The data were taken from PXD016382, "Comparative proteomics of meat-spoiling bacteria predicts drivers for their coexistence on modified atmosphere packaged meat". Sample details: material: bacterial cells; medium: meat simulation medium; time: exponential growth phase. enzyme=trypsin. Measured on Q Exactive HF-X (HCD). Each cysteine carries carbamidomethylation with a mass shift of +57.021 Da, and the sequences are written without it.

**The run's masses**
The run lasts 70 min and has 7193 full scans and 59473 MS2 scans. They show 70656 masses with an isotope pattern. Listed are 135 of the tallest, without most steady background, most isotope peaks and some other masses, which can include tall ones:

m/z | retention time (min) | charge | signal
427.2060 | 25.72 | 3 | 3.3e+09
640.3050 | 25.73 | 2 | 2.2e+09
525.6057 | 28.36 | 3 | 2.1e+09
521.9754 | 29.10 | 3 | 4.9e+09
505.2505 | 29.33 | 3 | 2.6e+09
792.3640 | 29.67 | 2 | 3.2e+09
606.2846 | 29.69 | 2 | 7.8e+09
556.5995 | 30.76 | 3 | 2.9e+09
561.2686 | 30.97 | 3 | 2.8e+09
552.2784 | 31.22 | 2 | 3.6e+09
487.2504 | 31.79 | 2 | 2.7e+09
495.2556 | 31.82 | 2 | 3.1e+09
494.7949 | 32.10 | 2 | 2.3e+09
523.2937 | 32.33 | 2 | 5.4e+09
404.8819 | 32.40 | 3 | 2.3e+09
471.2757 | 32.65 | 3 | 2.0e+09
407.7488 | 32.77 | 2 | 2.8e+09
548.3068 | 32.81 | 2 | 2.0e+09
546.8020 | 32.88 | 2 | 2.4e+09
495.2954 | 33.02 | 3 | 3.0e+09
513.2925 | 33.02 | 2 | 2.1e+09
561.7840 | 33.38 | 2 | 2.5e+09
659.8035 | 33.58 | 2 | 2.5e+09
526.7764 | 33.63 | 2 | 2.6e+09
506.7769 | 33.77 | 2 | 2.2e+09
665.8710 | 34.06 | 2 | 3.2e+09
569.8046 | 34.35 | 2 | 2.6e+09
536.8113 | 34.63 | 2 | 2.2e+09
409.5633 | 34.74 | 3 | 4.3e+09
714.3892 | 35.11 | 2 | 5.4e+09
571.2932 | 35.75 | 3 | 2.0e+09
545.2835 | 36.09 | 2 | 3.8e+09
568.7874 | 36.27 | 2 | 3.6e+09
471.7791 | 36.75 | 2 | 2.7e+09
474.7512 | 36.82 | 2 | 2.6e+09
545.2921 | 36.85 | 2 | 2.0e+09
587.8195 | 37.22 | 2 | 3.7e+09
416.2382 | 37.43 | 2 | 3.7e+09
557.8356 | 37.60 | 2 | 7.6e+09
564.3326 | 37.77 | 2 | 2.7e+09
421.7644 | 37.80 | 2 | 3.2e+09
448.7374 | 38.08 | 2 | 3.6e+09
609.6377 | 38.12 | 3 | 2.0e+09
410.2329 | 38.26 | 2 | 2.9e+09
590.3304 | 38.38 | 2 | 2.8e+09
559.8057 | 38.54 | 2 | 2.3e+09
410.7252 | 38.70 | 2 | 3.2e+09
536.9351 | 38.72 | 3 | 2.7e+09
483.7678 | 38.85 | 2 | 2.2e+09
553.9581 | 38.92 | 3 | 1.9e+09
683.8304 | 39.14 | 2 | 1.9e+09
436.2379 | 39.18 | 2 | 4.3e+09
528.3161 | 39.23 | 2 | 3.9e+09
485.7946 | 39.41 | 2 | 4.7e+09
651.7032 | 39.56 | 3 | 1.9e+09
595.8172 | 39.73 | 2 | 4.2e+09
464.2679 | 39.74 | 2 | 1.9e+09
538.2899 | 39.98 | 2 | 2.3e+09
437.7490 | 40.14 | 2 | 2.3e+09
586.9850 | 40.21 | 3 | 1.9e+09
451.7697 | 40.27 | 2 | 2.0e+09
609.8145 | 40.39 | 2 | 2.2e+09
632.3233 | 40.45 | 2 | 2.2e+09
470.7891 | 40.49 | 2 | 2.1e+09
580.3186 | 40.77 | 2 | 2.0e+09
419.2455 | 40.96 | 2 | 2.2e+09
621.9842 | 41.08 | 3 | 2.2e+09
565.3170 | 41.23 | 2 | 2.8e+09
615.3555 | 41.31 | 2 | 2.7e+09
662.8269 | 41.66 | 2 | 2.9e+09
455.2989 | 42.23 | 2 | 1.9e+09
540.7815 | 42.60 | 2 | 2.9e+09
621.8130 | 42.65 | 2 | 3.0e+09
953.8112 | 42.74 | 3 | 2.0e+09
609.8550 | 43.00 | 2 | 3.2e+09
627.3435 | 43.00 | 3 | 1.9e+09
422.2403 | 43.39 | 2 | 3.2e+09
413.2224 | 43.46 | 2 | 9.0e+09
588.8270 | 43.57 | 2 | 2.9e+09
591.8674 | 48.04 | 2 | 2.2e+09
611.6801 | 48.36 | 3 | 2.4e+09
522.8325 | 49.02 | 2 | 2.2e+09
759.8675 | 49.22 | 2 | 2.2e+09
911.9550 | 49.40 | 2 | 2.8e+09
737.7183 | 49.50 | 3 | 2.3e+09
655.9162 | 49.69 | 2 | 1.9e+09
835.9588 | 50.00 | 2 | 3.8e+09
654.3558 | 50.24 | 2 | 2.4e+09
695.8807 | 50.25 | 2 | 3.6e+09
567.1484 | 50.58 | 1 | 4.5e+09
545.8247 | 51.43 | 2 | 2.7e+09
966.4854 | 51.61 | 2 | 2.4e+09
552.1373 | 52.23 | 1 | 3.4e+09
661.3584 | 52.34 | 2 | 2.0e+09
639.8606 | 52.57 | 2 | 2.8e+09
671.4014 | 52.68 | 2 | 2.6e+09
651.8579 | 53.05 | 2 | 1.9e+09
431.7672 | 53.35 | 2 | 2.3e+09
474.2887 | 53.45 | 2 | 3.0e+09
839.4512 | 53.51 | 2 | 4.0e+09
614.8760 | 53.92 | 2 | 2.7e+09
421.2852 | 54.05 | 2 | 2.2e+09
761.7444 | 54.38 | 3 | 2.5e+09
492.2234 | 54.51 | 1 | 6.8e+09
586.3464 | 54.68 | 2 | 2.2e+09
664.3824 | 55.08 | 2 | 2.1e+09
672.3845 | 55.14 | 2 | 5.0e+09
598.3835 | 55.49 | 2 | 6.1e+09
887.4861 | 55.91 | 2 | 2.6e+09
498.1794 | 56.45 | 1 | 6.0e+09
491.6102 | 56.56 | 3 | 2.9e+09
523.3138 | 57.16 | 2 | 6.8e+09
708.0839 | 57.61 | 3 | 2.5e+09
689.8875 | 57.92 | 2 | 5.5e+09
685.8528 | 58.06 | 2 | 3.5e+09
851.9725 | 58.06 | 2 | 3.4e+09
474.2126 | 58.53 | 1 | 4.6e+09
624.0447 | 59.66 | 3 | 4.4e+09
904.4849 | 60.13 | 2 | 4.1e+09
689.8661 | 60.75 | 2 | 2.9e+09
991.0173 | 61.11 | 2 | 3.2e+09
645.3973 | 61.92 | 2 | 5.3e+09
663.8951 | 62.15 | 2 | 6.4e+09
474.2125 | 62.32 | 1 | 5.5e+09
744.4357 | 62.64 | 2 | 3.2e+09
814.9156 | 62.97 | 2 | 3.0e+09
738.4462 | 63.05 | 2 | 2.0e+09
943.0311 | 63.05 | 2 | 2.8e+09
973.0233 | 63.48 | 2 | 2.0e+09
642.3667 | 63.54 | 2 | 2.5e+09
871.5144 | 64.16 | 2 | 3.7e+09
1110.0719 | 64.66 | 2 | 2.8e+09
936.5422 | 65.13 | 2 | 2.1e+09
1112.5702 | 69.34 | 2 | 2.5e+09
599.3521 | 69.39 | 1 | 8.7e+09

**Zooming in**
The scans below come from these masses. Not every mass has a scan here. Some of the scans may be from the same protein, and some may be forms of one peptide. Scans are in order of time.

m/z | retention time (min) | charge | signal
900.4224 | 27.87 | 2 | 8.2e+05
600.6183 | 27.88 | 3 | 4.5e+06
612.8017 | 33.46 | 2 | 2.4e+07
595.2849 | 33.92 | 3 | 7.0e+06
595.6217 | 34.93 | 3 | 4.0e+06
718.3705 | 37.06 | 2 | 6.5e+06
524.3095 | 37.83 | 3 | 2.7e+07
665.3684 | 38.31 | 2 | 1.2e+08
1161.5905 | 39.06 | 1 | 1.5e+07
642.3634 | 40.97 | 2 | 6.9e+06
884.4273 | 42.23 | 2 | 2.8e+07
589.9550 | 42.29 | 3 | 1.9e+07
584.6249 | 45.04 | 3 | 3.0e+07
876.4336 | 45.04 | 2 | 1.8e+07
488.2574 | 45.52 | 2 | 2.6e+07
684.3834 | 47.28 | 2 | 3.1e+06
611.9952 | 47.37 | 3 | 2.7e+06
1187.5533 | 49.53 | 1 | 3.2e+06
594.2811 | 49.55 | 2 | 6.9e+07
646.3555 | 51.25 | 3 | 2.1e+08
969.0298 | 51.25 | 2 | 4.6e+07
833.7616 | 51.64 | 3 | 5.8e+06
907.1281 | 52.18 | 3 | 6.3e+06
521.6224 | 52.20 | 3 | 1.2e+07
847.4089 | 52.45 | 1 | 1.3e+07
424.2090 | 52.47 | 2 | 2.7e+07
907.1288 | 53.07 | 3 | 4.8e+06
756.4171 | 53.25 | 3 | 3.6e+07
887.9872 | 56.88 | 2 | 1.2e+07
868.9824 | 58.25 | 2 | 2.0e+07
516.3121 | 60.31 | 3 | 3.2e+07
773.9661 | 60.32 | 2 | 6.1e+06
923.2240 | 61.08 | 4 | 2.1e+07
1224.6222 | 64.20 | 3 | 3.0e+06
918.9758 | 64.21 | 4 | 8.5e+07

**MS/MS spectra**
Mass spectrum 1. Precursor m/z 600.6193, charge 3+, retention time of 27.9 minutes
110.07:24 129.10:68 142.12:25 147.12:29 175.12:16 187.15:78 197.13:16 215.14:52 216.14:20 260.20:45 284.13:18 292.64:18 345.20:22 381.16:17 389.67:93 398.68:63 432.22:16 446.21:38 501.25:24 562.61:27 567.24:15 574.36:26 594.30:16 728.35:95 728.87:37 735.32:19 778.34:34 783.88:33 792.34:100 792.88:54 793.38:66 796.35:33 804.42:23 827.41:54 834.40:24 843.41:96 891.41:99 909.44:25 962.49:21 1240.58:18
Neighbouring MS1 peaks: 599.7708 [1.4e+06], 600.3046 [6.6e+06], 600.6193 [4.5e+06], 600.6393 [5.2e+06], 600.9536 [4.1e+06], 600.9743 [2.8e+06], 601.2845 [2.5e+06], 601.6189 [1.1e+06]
Possible identities:
#1 HPANM(+15.99)QTIVGSM(+15.99)NPDR, fairly high
Peak annotations: 110.07 [H immonium]; 175.12 [y1]; 284.13 [b5++]; 389.67 [b7-H2O++]; 398.68 [b7++]; 446.21 [b8-H2O++]; 501.25 [y4]; 567.24 [b5]; 735.32 [y6]; 778.34 [b7-H2O]; 792.34 [y7]; 796.35 [b7]; 827.41 [y8-CH4SO]; 891.41 [y8]; 909.44 [b8]

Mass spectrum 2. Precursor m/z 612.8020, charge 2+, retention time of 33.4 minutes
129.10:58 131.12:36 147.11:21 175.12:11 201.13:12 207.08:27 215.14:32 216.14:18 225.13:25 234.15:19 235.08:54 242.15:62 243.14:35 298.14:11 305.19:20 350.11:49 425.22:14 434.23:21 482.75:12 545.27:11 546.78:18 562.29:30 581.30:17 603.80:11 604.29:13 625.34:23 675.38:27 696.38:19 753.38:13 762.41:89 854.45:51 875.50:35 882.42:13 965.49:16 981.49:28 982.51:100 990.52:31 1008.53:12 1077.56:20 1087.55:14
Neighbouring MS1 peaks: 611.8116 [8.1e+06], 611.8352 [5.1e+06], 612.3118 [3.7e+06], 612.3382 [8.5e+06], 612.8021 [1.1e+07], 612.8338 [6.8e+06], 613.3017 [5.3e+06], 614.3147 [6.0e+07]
Possible identities:
#1 M(+15.99)SDLSIQEASK, high
Peak annotations: 129.10 [y1-H2O]; 147.11 [y1]; 201.13 [internal LS]; 207.08 [a2]; 216.14 [y2-H2O]; 234.15 [y2]; 235.08 [b2]; 242.15 [internal IQ]; 305.19 [y3]; 350.11 [b3]; 434.23 [y4]; 545.27 [y5-NH3]; 562.29 [y5]; 604.29 [p-NH3++]; 675.38 [y6]; 762.41 [y7]; 875.50 [y8]; 990.52 [y9]; 1077.56 [y10]

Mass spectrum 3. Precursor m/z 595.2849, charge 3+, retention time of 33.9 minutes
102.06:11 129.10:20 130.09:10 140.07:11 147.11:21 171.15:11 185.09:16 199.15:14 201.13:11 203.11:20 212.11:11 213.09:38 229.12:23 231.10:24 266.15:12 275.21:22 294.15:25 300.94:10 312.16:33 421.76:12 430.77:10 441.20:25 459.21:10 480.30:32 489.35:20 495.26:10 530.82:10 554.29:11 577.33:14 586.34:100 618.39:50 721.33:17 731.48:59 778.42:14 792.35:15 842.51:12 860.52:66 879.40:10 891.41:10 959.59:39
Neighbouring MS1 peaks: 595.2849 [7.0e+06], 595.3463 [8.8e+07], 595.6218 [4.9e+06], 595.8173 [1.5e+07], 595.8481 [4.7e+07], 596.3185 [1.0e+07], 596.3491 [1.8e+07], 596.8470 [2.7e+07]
Possible identities:
#1 HPANMQTIVGSM(+15.99)NPDR, low
#2 HPANM(+15.99)QTIVGSMNPDR, very low
#3 KEFDEQNNKSDSQSK, very low
Peak annotations (first sequence): 185.09 [y3-H2O++]; 792.35 [y7]; 891.41 [y8]

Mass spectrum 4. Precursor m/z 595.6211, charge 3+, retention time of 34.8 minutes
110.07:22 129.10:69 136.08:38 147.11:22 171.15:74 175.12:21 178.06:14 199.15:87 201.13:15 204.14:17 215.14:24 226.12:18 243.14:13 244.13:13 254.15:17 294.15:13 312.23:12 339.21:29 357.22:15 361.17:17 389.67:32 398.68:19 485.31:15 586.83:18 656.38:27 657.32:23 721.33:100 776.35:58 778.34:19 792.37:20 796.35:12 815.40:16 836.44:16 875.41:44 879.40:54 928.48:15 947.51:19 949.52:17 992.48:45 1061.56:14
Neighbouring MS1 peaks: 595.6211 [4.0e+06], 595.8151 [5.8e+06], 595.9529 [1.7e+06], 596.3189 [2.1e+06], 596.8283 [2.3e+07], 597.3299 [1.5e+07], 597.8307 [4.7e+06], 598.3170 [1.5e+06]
Possible identities:
#1 HPANM(+15.99)QTIVGSMNPDR picked at isotope +1, medium
Peak annotations: 110.07 [H immonium]; 175.12 [y1]; 226.12 [internal VGS-H2O]; 244.13 [internal VGS]; 357.22 [internal IVGS]; 389.67 [b7-H2O++]; 398.68 [b7++]; 776.35 [y7]; 778.34 [b7-H2O]; 796.35 [b7]; 875.41 [y8]

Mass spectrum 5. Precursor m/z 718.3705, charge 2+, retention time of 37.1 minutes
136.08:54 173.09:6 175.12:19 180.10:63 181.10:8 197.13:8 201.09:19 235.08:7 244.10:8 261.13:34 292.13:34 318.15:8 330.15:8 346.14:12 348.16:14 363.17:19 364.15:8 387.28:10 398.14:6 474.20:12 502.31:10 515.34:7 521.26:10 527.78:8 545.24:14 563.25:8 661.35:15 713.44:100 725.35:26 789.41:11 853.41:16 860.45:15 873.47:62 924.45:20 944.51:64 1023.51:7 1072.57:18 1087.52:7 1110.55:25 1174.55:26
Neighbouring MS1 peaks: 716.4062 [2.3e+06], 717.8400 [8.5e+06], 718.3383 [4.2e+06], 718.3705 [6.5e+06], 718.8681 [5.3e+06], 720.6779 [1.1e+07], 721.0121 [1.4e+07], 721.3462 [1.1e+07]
Possible identities:
#1 EAYQACPTGAIVR, fairly high
Peak annotations: 136.08 [Y immonium]; 173.09 [a2]; 175.12 [y1]; 201.09 [b2]; 292.13 [internal YQ]; 346.14 [b3-H2O]; 363.17 [internal AYQ]; 364.15 [b3]; 387.28 [y3]; 474.20 [b4-H2O]; 515.34 [y5]; 527.78 [y10-H2O++]; 545.24 [b5-H2O]; 563.25 [b5]; 713.44 [y7]; 873.47 [y8]; 944.51 [y9]; 1072.57 [y10]

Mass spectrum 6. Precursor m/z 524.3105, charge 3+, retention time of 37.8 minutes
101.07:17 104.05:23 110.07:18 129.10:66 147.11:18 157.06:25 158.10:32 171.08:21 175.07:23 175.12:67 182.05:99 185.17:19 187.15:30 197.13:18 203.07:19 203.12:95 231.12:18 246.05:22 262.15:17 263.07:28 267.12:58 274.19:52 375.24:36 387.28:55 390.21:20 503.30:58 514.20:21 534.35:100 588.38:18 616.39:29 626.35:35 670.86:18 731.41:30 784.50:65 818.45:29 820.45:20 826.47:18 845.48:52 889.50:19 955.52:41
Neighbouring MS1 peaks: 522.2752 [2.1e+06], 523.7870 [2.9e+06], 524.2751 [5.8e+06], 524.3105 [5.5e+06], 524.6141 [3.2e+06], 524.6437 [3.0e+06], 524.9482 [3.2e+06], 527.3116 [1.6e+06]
Possible identities:
#1 IKQIAQASDIQLSR, high
Peak annotations: 101.07 [Q immonium]; 175.12 [y1]; 262.15 [y2]; 375.24 [y3]; 503.30 [y4]; 616.39 [y5]; 731.41 [y6]; 818.45 [y7]

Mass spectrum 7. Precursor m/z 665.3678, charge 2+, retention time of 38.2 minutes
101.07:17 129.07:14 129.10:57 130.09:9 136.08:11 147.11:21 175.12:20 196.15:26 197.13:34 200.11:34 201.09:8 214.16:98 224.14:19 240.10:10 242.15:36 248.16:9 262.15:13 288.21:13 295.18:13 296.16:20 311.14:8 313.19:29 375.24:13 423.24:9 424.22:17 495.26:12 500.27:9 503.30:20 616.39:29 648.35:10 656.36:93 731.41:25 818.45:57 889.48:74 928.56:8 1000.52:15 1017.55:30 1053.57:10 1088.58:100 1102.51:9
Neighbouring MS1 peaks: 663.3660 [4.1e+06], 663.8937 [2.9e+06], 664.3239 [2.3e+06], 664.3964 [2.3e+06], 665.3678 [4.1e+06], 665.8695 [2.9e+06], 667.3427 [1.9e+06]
Against scan 6, the neutral mass is about 241.19 Da lighter. Shared peaks include scan 6's y1, y2, y3, y4, y5, y6 and y7.
Possible identities:
#1 QIAQASDIQLSR, high
Peak annotations: 101.07 [a1]; 175.12 [y1]; 200.11 [internal AQ]; 214.16 [a2]; 224.14 [b2-H2O]; 242.15 [b2]; 262.15 [y2]; 295.18 [b3-H2O]; 296.16 [b3-NH3]; 313.19 [b3]; 375.24 [y3]; 423.24 [b4-H2O]; 424.22 [b4-NH3]; 495.26 [b5-NH3]; 500.27 [y9-H2O++]; 503.30 [y4]; 616.39 [y5]; 656.36 [p-H2O++]; 731.41 [y6]; 818.45 [y7]; 889.48 [y8]; 1000.52 [y9-NH3]; 1017.55 [y9]; 1088.58 [y10]

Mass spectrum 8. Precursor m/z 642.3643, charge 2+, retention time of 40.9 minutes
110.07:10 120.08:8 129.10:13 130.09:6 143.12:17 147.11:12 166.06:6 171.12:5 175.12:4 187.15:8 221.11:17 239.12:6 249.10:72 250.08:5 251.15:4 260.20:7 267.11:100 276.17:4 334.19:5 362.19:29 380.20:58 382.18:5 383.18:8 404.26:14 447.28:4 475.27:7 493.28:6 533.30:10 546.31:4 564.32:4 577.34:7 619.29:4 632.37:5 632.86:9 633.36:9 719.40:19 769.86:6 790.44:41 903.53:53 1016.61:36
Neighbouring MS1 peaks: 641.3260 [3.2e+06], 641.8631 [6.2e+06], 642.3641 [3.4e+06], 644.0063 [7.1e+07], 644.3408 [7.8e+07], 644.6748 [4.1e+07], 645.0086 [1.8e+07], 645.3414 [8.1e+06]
Possible identities:
#1 EHIIASVEGSLK picked at isotope +1, high
Peak annotations: 110.07 [H immonium]; 129.10 [y1-H2O]; 130.09 [y1-NH3]; 147.11 [y1]; 239.12 [a2]; 249.10 [b2-H2O]; 251.15 [internal HI]; 260.20 [y2]; 267.11 [b2]; 362.19 [b3-H2O]; 380.20 [b3]; 404.26 [y4]; 475.27 [b4-H2O]; 493.28 [b4]; 533.30 [y5]; 546.31 [b5-H2O]; 564.32 [b5]; 577.34 [y11++]; 632.37 [y6]; 632.86 [p-H2O++]; 633.36 [p-H2O++ iso1]; 719.40 [y7]; 790.44 [y8]; 903.53 [y9]; 1016.61 [y10]

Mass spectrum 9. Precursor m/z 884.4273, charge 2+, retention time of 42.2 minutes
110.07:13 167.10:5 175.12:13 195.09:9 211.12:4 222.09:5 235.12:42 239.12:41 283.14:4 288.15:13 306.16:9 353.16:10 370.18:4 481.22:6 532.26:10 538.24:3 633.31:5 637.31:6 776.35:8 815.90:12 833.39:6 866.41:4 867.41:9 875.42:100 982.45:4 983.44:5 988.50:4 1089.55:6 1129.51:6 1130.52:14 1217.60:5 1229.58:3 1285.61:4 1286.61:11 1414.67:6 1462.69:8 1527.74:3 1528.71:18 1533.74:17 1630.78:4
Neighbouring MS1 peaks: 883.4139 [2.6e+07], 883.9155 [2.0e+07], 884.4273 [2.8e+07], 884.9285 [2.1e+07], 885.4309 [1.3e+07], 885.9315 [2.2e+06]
Possible identities:
#1 HPANMQTIVGSMNPDR, high
Peak annotations: 110.07 [H immonium]; 175.12 [y1]; 235.12 [b2]; 283.14 [internal PAN]; 288.15 [b3-H2O]; 306.16 [b3]; 776.35 [y7]; 815.90 [y15++]; 875.42 [p-H2O++]; 988.50 [y9]; 1089.55 [y10]; 1462.69 [y13]; 1533.74 [y14]; 1630.78 [y15]

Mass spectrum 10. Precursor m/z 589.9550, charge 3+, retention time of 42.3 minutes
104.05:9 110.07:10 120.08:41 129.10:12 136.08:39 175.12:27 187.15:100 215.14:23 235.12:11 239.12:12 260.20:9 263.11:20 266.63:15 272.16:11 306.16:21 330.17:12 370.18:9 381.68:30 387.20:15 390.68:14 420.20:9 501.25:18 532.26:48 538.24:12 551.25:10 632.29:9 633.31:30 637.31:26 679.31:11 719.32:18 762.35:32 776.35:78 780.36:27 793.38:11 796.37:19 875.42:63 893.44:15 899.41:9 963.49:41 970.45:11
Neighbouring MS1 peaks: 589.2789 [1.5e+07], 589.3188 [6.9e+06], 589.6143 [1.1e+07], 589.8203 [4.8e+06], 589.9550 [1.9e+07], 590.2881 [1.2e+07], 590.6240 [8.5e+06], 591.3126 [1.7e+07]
Same neutral mass as scan 9, at another charge and at about the same time. The peaks in common include scan 9's b2, b3, y1 and y7.
Possible identities:
#1 HPANMQTIVGSMNPDR, high
Peak annotations: 104.05 [M immonium]; 110.07 [H immonium]; 175.12 [y1]; 187.15 [internal TI-CO]; 215.14 [internal TI]; 235.12 [b2]; 306.16 [b3]; 370.18 [y3-NH3]; 381.68 [b7-H2O++]; 387.20 [y3]; 390.68 [b7++]; 420.20 [b4]; 501.25 [y4]; 551.25 [b5]; 632.29 [y5]; 679.31 [b6]; 719.32 [y6]; 762.35 [b7-H2O]; 776.35 [y7]; 780.36 [b7]; 875.42 [y8]; 893.44 [b8]
Another precursor seems to contribute: THNQGVFDAYTPEMR [z=3] - 239.12 [b2]; 532.26 [y4]; 538.24 [b5]; 633.31 [y5]; 637.31 [b6]; 796.37 [y6]; 899.41 [b8]; 970.45 [b9]

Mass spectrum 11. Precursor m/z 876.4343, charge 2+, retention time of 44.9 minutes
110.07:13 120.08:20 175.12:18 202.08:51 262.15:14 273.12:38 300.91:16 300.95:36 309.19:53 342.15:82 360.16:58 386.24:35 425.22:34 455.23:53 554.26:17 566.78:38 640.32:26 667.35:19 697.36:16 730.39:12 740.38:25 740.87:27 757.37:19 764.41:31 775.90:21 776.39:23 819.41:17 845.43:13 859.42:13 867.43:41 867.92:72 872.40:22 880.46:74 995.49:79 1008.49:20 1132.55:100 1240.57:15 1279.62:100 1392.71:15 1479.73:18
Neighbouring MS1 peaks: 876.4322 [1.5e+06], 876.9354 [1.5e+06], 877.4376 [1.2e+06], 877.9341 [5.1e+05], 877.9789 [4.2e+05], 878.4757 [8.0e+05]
Possible identities:
#1 NSASIFHDGGVLEYSR, high
Peak annotations: 110.07 [H immonium]; 120.08 [F immonium]; 175.12 [y1]; 202.08 [b2]; 262.15 [y2]; 273.12 [b3]; 342.15 [b4-H2O]; 360.16 [b4]; 425.22 [y3]; 455.23 [b5-H2O]; 554.26 [y4]; 566.78 [y10++]; 640.32 [y11++]; 667.35 [y5]; 740.38 [y13++]; 757.37 [b7]; 775.90 [y14++]; 776.39 [y14++ iso1]; 819.41 [y15++]; 867.43 [p-H2O++]; 867.92 [p-NH3++]; 872.40 [b8]; 880.46 [y8]; 995.49 [y9]; 1132.55 [y10]; 1279.62 [y11]; 1392.71 [y12]; 1479.73 [y13]

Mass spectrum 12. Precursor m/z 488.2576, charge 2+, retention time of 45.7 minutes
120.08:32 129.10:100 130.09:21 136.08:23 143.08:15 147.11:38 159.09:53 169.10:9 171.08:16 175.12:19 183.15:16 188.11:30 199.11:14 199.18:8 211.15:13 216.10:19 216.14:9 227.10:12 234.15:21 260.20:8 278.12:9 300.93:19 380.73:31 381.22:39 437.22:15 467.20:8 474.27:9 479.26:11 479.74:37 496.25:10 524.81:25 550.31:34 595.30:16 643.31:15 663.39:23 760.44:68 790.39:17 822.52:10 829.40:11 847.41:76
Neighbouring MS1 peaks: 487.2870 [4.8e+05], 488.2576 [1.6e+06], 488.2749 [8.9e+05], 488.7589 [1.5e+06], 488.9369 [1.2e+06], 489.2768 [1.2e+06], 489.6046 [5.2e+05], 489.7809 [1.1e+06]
Possible identities:
#1 KGFFDFSK, high
Peak annotations: 120.08 [F immonium]; 129.10 [y1-H2O]; 130.09 [y1-NH3]; 147.11 [y1]; 169.10 [b2-NH3]; 216.14 [y2-H2O]; 234.15 [y2]; 381.22 [y3]; 467.20 [internal GFFD]; 479.74 [p-NH3++]; 496.25 [y4]; 595.30 [b5]; 643.31 [y5]; 790.39 [y6]; 829.40 [b7]; 847.41 [y7]

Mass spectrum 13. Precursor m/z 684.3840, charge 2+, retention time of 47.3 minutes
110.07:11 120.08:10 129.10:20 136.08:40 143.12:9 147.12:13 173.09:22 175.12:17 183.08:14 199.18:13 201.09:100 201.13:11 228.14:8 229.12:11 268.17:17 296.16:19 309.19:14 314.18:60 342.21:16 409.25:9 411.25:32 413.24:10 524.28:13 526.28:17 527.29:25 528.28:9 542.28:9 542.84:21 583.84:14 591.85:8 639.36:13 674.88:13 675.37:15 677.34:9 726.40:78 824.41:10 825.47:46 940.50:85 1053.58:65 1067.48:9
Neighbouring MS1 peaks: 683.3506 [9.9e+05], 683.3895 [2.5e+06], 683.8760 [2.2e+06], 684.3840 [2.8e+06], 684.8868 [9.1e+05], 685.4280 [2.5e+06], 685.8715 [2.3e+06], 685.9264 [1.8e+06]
Possible identities: no confident match

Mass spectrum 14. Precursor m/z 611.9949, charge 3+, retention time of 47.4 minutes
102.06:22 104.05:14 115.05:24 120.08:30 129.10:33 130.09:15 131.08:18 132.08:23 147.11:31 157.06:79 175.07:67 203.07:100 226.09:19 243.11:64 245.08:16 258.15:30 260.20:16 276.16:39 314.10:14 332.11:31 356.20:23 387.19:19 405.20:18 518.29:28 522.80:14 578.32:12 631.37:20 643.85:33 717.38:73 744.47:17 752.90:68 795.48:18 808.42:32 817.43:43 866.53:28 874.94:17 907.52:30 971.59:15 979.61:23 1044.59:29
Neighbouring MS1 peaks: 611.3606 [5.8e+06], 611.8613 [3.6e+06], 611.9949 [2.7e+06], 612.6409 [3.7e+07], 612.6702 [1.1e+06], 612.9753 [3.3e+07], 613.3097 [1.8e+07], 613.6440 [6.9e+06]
Possible identities:
#1 MGDTACKVPLAITSIEK, low
Peak annotations: 104.05 [M immonium]; 130.09 [y1-NH3]; 147.11 [y1]; 258.15 [y2-H2O]; 276.16 [y2]; 971.59 [y9]

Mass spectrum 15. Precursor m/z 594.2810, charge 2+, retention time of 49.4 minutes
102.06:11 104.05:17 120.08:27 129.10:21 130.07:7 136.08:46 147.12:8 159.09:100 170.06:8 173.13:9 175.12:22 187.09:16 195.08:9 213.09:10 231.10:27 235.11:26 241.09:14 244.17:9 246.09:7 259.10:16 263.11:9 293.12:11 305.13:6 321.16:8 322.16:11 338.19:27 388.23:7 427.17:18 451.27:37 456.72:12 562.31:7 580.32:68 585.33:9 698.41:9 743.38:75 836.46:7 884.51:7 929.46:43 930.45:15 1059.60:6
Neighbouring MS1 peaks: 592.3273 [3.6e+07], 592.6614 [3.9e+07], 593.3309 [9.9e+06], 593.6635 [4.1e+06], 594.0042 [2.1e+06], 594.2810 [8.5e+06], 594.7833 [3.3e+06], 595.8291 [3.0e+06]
Possible identities:
#1 EEWYEIYR, high
Peak annotations: 102.06 [a1]; 136.08 [Y immonium]; 159.09 [W immonium]; 175.12 [y1]; 231.10 [a2]; 241.09 [b2-H2O]; 259.10 [b2]; 293.12 [internal YE]; 321.16 [y2-NH3]; 338.19 [y2]; 427.17 [b3-H2O]; 451.27 [y3]; 456.72 [y6-NH3++]; 580.32 [y4]; 743.38 [y5]; 929.46 [y6]

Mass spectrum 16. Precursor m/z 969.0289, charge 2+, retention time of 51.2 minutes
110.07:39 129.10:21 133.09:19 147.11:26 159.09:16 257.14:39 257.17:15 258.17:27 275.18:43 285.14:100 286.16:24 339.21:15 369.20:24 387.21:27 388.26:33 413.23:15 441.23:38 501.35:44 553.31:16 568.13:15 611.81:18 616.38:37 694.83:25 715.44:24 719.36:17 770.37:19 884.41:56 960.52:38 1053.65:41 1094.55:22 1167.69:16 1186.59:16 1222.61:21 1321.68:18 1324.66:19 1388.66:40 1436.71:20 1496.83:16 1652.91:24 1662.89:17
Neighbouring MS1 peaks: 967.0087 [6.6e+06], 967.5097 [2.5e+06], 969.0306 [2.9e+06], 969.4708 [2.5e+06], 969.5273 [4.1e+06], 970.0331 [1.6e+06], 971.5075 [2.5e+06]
Possible identities:
#1 HFGVSNQNPLQVDLLQK, high
Peak annotations: 110.07 [H immonium]; 129.10 [y1-H2O]; 147.11 [y1]; 257.14 [a2]; 257.17 [y2-H2O]; 275.18 [y2]; 285.14 [b2]; 339.21 [internal PLQ]; 388.26 [y3]; 413.23 [a4]; 441.23 [b4]; 501.35 [y4]; 553.31 [internal PLQVD]; 611.81 [b11++]; 616.38 [y5]; 715.44 [y6]; 770.37 [b7]; 884.41 [b8]; 960.52 [p-NH3++]; 1053.65 [y9]; 1094.55 [b10]; 1167.69 [y10]; 1222.61 [b11]; 1321.68 [b12]; 1436.71 [b13]; 1496.83 [y13]; 1652.91 [y15]; 1662.89 [b15]

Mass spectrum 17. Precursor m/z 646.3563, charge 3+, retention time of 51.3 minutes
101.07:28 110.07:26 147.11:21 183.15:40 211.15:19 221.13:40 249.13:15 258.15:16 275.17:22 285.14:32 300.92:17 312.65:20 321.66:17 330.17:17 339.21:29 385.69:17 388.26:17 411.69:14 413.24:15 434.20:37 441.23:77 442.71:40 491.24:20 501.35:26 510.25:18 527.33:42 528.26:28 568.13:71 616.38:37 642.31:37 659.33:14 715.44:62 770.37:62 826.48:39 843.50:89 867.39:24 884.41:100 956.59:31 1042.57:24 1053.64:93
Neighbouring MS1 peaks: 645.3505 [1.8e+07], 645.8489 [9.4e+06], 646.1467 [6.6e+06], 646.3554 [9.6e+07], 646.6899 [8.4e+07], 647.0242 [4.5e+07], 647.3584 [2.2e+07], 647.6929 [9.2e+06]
The same neutral mass as scan 16, in a different charge state and at about the same time. Shared peaks include scan 16's b8, y1, y2, y3, y4, y5, y6 and y9.
Possible identities:
#1 HFGVSNQNPLQVDLLQK, high
Peak annotations: 101.07 [Q immonium]; 110.07 [H immonium]; 147.11 [y1]; 183.15 [internal PL-CO]; 211.15 [internal PL]; 258.15 [y2-NH3]; 275.17 [y2]; 285.14 [b2]; 312.65 [b6-H2O++]; 321.66 [b6++]; 339.21 [internal PLQ]; 385.69 [b7++]; 388.26 [y3]; 413.24 [a4]; 434.20 [b8-NH3++]; 441.23 [b4]; 442.71 [b8++]; 491.24 [b9++]; 501.35 [y4]; 510.25 [b5-H2O]; 527.33 [y9++]; 528.26 [b5]; 616.38 [y5]; 642.31 [b6]; 715.44 [y6]; 770.37 [b7]; 826.48 [y7-NH3]; 843.50 [y7]; 867.39 [b8-NH3]; 884.41 [b8]; 956.59 [y8]; 1053.64 [y9]

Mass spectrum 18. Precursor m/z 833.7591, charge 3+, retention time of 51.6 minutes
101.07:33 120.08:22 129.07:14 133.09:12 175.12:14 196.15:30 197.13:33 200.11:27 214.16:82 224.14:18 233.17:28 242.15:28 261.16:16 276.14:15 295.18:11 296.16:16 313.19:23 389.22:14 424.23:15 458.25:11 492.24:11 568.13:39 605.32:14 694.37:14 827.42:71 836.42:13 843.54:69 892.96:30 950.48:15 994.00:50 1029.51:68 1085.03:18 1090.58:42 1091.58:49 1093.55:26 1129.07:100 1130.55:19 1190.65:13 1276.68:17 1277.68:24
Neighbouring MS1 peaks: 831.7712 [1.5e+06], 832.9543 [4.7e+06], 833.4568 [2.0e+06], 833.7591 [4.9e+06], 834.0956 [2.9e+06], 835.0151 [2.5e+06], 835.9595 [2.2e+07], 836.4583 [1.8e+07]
Possible identities:
#1 QIAQASDIQLSREEWYEIYR picked at isotope +1, fairly high
Peak annotations: 101.07 [a1]; 175.12 [y1]; 200.11 [internal AQ]; 214.16 [a2]; 224.14 [b2-H2O]; 242.15 [b2]; 295.18 [b3-H2O]; 296.16 [b3-NH3]; 313.19 [b3]; 424.23 [b4-NH3]; 836.42 [y12++]; 892.96 [y13++]; 950.48 [y14++]; 994.00 [y15++]; 1029.51 [y16++]; 1085.03 [y17-NH3++]; 1093.55 [y17++]; 1129.07 [y18++]

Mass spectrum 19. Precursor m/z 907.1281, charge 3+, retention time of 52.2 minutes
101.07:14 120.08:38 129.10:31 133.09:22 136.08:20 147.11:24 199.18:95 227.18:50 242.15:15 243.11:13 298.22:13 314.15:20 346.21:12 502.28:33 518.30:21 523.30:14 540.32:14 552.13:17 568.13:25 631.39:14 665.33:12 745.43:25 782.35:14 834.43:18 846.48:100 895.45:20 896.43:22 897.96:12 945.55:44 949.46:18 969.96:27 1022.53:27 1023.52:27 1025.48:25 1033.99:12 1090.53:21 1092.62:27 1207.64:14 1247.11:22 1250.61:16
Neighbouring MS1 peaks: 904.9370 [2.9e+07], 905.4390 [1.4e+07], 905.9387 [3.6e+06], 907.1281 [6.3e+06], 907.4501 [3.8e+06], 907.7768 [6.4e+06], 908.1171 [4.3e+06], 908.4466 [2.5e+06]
Possible identities:
#1 LIANQLQFGVM(+15.99)HTGMIDSGINANMK, fairly high
Peak annotations: 101.07 [Q immonium]; 120.08 [F immonium]; 129.10 [y1-H2O]; 147.11 [y1]; 199.18 [a2]; 227.18 [b2]; 242.15 [internal QL]; 243.11 [internal NQ]; 298.22 [b3]; 314.15 [internal ANQ]; 523.30 [b5-NH3]; 540.32 [b5]; 834.43 [y8]; 896.43 [y17++]; 949.46 [y9]; 969.96 [y18++]; 1025.48 [y19-NH3++]; 1033.99 [y19++]; 1090.53 [y20++]; 1247.11 [y23++]; 1250.61 [y12]

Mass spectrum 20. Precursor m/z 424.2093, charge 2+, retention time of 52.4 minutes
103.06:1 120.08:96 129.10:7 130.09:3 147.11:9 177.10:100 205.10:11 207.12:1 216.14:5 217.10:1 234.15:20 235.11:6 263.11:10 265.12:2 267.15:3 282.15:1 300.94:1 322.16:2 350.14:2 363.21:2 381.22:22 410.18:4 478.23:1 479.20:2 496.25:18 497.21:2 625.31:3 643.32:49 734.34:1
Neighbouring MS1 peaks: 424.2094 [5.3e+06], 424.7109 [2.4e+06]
Against scan 12, the neutral mass is about 128.10 Da lighter. The peaks in common include that scan's y1, y2, y3, y4 and y5.
Possible identities:
#1 GFFDFSK, high
Peak annotations: 120.08 [F immonium]; 129.10 [y1-H2O]; 130.09 [y1-NH3]; 147.11 [y1]; 177.10 [a2]; 205.10 [b2]; 216.14 [y2-H2O]; 217.10 [internal FS-H2O]; 234.15 [y2]; 235.11 [internal FS]; 263.11 [internal FD]; 322.16 [y5++]; 350.14 [internal DFS]; 363.21 [y3-H2O]; 381.22 [y3]; 410.18 [internal FFD]; 478.23 [y4-H2O]; 496.25 [y4]; 497.21 [internal FDFS]; 625.31 [y5-H2O]; 643.32 [y5]

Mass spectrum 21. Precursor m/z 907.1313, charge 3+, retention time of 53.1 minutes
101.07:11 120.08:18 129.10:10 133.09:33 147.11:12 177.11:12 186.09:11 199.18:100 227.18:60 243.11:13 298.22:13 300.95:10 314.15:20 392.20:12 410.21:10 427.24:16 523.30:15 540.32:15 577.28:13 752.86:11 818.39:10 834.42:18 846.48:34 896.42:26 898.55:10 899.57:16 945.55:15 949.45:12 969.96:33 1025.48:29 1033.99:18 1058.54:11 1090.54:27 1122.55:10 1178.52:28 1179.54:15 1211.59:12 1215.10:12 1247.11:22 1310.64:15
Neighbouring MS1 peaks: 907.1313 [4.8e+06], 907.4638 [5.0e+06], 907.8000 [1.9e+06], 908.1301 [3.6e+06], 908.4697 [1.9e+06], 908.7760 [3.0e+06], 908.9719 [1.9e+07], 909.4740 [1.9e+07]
The same precursor as scan 19. A modification may sit on another residue here, which would move the fragments between the two sites. Recurring here: scan 19's y1, y8, y9, y17++, y18++, y19++, y20++ and y23++.
Possible identities:
#1 LIANQLQFGVMHTGM(+15.99)IDSGINANMK, fairly high
Peak annotations: 101.07 [Q immonium]; 120.08 [F immonium]; 129.10 [y1-H2O]; 147.11 [y1]; 186.09 [internal AN]; 199.18 [a2]; 227.18 [b2]; 243.11 [internal NQ]; 298.22 [b3]; 314.15 [internal ANQ]; 392.20 [y3]; 427.24 [internal IANQ]; 523.30 [b5-NH3]; 540.32 [b5]; 577.28 [y5]; 752.86 [y14++]; 818.39 [y15++]; 834.42 [y8]; 896.42 [y17++]; 949.45 [y9]; 969.96 [y18++]; 1025.48 [y19-NH3++]; 1033.99 [y19++]; 1058.54 [y20-CH4SO++]; 1090.54 [y20++]; 1211.59 [y22++]; 1215.10 [y23-CH4SO++]; 1247.11 [y23++]

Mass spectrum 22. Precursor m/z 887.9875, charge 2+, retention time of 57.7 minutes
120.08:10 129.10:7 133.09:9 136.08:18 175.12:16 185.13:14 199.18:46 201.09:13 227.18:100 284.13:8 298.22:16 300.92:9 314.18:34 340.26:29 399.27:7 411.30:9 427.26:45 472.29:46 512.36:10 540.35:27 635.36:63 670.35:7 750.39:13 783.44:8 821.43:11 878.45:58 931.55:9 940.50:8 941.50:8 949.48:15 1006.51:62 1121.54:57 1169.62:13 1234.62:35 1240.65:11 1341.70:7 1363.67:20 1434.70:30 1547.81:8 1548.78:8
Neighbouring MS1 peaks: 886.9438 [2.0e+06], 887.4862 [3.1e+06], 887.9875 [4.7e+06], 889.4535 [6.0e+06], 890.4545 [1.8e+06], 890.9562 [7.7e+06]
Possible identities:
#1 ILIAELDGAGADYPLSR picked at isotope +1, fairly high
Peak annotations: 136.08 [Y immonium]; 175.12 [y1]; 185.13 [internal IA]; 199.18 [a2]; 201.09 [internal AE]; 227.18 [b2]; 298.22 [internal LIA]; 314.18 [internal IAE]; 340.26 [b3]; 411.30 [b4]; 427.26 [internal LIAE]; 472.29 [y4]; 540.35 [b5]; 635.36 [y5]; 750.39 [y6]; 821.43 [y7]; 878.45 [y8]; 949.48 [y9]; 1006.51 [y10]; 1121.54 [y11]; 1234.62 [y12]; 1363.67 [y13]; 1434.70 [y14]

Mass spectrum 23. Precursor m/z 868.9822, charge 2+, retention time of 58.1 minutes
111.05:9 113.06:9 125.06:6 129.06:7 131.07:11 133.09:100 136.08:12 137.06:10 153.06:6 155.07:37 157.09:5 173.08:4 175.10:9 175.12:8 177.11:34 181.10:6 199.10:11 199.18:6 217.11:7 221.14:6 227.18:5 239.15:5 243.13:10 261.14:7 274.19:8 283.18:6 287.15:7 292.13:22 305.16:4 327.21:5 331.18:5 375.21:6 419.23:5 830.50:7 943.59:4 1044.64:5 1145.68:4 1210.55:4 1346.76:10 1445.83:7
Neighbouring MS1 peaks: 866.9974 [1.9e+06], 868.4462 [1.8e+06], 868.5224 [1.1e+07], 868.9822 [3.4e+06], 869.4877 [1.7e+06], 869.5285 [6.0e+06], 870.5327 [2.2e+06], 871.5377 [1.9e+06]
Possible identities:
#1 YQVSNTTIATAWILR, high
Peak annotations: 136.08 [Y immonium]; 175.12 [y1]; 292.13 [b2]; 830.50 [y7]; 943.59 [y8]; 1044.64 [y9]; 1145.68 [y10]; 1346.76 [y12]; 1445.83 [y13]

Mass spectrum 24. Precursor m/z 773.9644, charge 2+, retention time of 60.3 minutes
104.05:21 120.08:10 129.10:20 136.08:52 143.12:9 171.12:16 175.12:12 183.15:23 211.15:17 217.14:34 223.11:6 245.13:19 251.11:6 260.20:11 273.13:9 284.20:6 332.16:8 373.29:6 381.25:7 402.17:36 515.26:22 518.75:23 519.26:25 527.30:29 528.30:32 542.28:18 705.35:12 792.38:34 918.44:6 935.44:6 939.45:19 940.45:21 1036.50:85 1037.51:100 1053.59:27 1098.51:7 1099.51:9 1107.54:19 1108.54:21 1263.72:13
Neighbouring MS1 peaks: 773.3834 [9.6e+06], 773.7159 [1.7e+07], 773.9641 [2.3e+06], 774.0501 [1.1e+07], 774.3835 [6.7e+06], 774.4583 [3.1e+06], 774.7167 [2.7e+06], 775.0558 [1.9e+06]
Possible identities:
#1 GILPLPTDVIPHFK, fairly high
Peak annotations: 120.08 [F immonium]; 129.10 [y1-H2O]; 143.12 [a2]; 171.12 [b2]; 284.20 [b3]; 381.25 [b4]; 527.30 [y9++]; 528.30 [y4]; 1053.59 [y9]; 1263.72 [y11]
Another precursor seems to contribute: MKEAGMSLSYLAPFSYGFYR [z=3] - 175.12 [y1]; 542.28 [y4]; 705.35 [y5]; 792.38 [y6]; 935.44 [b9]; 939.45 [y7]; 1036.50 [y8]; 1098.51 [b10]; 1107.54 [y9]

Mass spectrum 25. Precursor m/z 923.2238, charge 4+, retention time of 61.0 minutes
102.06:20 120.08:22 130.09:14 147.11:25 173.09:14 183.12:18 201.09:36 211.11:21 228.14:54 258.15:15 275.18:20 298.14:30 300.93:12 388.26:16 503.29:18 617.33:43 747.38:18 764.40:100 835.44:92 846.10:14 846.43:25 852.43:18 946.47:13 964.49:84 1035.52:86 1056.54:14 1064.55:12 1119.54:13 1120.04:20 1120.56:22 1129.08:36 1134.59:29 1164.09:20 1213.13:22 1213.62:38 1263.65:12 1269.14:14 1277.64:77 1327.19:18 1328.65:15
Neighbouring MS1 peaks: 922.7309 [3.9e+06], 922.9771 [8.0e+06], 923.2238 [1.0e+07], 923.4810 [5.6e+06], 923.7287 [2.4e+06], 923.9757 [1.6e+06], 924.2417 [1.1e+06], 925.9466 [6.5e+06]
Possible identities:
#1 LNTDYVDTLLLHRPDTLM(+15.99)EPAEVAEAFNDLQK picked at isotope +2, fairly high
Peak annotations: 102.06 [E immonium]; 120.08 [F immonium]; 130.09 [y1-NH3]; 147.11 [y1]; 173.09 [internal AE-CO]; 201.09 [internal AE]; 211.11 [b2-NH3]; 228.14 [b2]; 258.15 [y2-NH3]; 275.18 [y2]; 298.14 [internal EPA]; 388.26 [y3]; 503.29 [y4]; 617.33 [y5]; 747.38 [y6-NH3]; 764.40 [y6]; 835.44 [y7]; 946.47 [y8-H2O]; 964.49 [y8]; 1035.52 [y9]; 1064.55 [b18++]; 1120.56 [y29+++]; 1129.08 [b19++]; 1134.59 [y10]; 1213.13 [b21++]; 1213.62 [b21++ iso1]; 1263.65 [y11]; 1269.14 [b22-NH3++]; 1277.64 [b22++]; 1327.19 [y23++]

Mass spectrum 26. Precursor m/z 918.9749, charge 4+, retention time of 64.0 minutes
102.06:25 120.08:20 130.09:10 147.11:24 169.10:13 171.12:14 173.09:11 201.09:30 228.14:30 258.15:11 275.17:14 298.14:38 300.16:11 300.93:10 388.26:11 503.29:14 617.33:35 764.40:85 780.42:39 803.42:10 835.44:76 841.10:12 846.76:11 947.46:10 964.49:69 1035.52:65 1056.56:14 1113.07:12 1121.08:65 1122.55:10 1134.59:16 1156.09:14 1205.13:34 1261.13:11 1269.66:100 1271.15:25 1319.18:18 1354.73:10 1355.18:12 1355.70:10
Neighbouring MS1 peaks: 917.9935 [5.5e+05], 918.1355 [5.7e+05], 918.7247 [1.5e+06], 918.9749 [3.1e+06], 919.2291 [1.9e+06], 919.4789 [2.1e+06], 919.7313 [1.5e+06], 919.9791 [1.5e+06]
Possible identities:
#1 LNTDYVDTLLLHRPDTLMEPAEVAEAFNDLQK picked at isotope +1, fairly high
Peak annotations: 102.06 [E immonium]; 120.08 [F immonium]; 130.09 [y1-NH3]; 147.11 [y1]; 169.10 [internal PA]; 171.12 [internal VA]; 173.09 [internal AE-CO]; 201.09 [internal AE]; 228.14 [b2]; 258.15 [y2-NH3]; 275.17 [y2]; 298.14 [internal EPA]; 300.16 [internal AEV]; 388.26 [y3]; 503.29 [y4]; 617.33 [y5]; 764.40 [y6]; 835.44 [y7]; 846.76 [b22+++]; 947.46 [y8-NH3]; 964.49 [y8]; 1035.52 [y9]; 1056.56 [b18++]; 1121.08 [b19++]; 1134.59 [y10]; 1205.13 [b21++]; 1261.13 [b22-NH3++]; 1269.66 [b22++]; 1319.18 [b23++]

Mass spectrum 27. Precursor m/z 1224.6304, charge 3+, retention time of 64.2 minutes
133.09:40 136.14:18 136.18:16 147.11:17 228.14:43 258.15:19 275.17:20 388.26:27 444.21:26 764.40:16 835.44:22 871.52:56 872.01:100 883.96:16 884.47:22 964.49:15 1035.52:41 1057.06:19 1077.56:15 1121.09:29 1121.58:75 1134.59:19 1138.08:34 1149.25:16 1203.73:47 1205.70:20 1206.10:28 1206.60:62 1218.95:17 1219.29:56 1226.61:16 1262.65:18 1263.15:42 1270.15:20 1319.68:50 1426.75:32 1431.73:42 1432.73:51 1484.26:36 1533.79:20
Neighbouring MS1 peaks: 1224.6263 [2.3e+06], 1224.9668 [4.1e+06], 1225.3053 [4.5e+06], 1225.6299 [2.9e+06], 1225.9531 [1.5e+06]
Possible identities:
#1 LNTDYVDTLLLHRPDTLMEPAEVAEAFNDLQK, fairly high
Peak annotations: 147.11 [y1]; 228.14 [b2]; 258.15 [y2-NH3]; 275.17 [y2]; 388.26 [y3]; 444.21 [b4]; 764.40 [y6]; 835.44 [y7]; 883.96 [b15++]; 884.47 [b15++ iso1]; 964.49 [y8]; 1035.52 [y9]; 1134.59 [y10]; 1206.10 [y21++]; 1206.60 [y21++ iso1]; 1218.95 [p-NH3+++]; 1219.29 [p-NH3+++ iso1]; 1262.65 [y22++]; 1263.15 [y22++ iso1]; 1431.73 [y13]; 1432.73 [y13 iso1]

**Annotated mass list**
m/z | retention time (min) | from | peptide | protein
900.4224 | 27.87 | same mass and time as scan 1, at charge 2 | HPANM(+15.99)QTIVGSM(+15.99)NPDR | a variant or close relative of Aldo/keto reductase (A0AAW8R6K4)
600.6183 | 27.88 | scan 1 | HPANM(+15.99)QTIVGSM(+15.99)NPDR | a variant or close relative of Aldo/keto reductase (A0AAW8R6K4)
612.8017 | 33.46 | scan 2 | M(+15.99)SDLSIQEASK | Aldo/keto reductase (A0AAW8R6K4)
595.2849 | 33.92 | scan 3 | HPANMQTIVGSM(+15.99)NPDR (only a guess) | a variant or close relative of Aldo/keto reductase (A0AAW8R6K4), if the peptide is right
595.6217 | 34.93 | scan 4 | HPANM(+15.99)QTIVGSMNPDR picked at isotope +1 (uncertain) | a variant or close relative of Aldo/keto reductase (A0AAW8R6K4), if the peptide is right
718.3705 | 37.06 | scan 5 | EAYQACPTGAIVR | Ferredoxin (A0A2R8A138)
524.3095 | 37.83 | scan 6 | IKQIAQASDIQLSR | Aldo/keto reductase (A0AAW8R6K4)
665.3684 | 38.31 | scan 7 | QIAQASDIQLSR | Aldo/keto reductase (A0AAW8R6K4)
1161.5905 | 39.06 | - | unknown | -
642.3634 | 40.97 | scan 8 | EHIIASVEGSLK picked at isotope +1 | Aldo/keto reductase (A0AAW8R6K4)
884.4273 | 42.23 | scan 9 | HPANMQTIVGSMNPDR | a variant or close relative of Aldo/keto reductase (A0AAW8R6K4)
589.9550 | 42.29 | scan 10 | HPANMQTIVGSMNPDR | a variant or close relative of Aldo/keto reductase (A0AAW8R6K4)
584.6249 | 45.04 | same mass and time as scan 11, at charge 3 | NSASIFHDGGVLEYSR | Aldo/keto reductase (A0AAW8R6K4)
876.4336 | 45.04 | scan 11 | NSASIFHDGGVLEYSR | Aldo/keto reductase (A0AAW8R6K4)
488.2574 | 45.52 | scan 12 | KGFFDFSK | Aldo/keto reductase (A0AAW8R6K4)
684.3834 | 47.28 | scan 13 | unknown | -
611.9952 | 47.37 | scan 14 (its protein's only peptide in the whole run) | MGDTACKVPLAITSIEK (uncertain) | DNA alkylation repair protein (A0A7Z8D0W5), if the peptide is right (rests on one peptide)
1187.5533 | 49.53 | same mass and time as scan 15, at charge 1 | EEWYEIYR | Aldo/keto reductase (A0AAW8R6K4)
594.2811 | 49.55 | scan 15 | EEWYEIYR | Aldo/keto reductase (A0AAW8R6K4)
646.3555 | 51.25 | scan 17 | HFGVSNQNPLQVDLLQK | Aldo/keto reductase (A0AAW8R6K4)
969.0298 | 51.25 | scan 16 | HFGVSNQNPLQVDLLQK | Aldo/keto reductase (A0AAW8R6K4)
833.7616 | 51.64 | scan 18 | QIAQASDIQLSREEWYEIYR picked at isotope +1 | Aldo/keto reductase (A0AAW8R6K4)
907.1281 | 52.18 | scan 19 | LIANQLQFGVM(+15.99)HTGMIDSGINANMK | Aldo/keto reductase (A0AAW8R6K4)
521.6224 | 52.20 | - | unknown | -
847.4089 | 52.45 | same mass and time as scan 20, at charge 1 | GFFDFSK | Aldo/keto reductase (A0AAW8R6K4)
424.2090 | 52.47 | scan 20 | GFFDFSK | Aldo/keto reductase (A0AAW8R6K4)
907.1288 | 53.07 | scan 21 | LIANQLQFGVMHTGM(+15.99)IDSGINANMK | Aldo/keto reductase (A0AAW8R6K4)
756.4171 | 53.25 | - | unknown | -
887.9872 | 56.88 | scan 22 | ILIAELDGAGADYPLSR picked at isotope +1 | Aldehyde-alcohol dehydrogenase (A0A2R8A1J6)
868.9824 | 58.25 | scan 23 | YQVSNTTIATAWILR | Aldo/keto reductase (A0AAW8R6K4)
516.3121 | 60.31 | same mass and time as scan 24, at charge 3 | GILPLPTDVIPHFK | Ferredoxin (A0A2R8A138)
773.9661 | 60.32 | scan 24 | GILPLPTDVIPHFK | Ferredoxin (A0A2R8A138)
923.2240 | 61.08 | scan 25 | LNTDYVDTLLLHRPDTLM(+15.99)EPAEVAEAFNDLQK picked at isotope +2 | Aldo/keto reductase (A0AAW8R6K4)
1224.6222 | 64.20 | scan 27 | LNTDYVDTLLLHRPDTLMEPAEVAEAFNDLQK | Aldo/keto reductase (A0AAW8R6K4)
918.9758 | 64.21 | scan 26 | LNTDYVDTLLLHRPDTLMEPAEVAEAFNDLQK picked at isotope +1 | Aldo/keto reductase (A0AAW8R6K4)

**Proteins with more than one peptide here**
- Scans 1, 2, 6, 7, 8, 9, 10, 11, 12, 15, 16, 17, 18, 19, 20, 21, 23, 25, 26 and 27: 14 peptides of Aldo/keto reductase (MX635_03140, A0AAW8R6K4) or of its close relatives. Scans 3 and 4 may belong here too.
- Scans 5 and 24: 2 peptides of Ferredoxin (CKN69_10490, A0A2R8A138). These scans cover residues 42-68 of its 76 residues.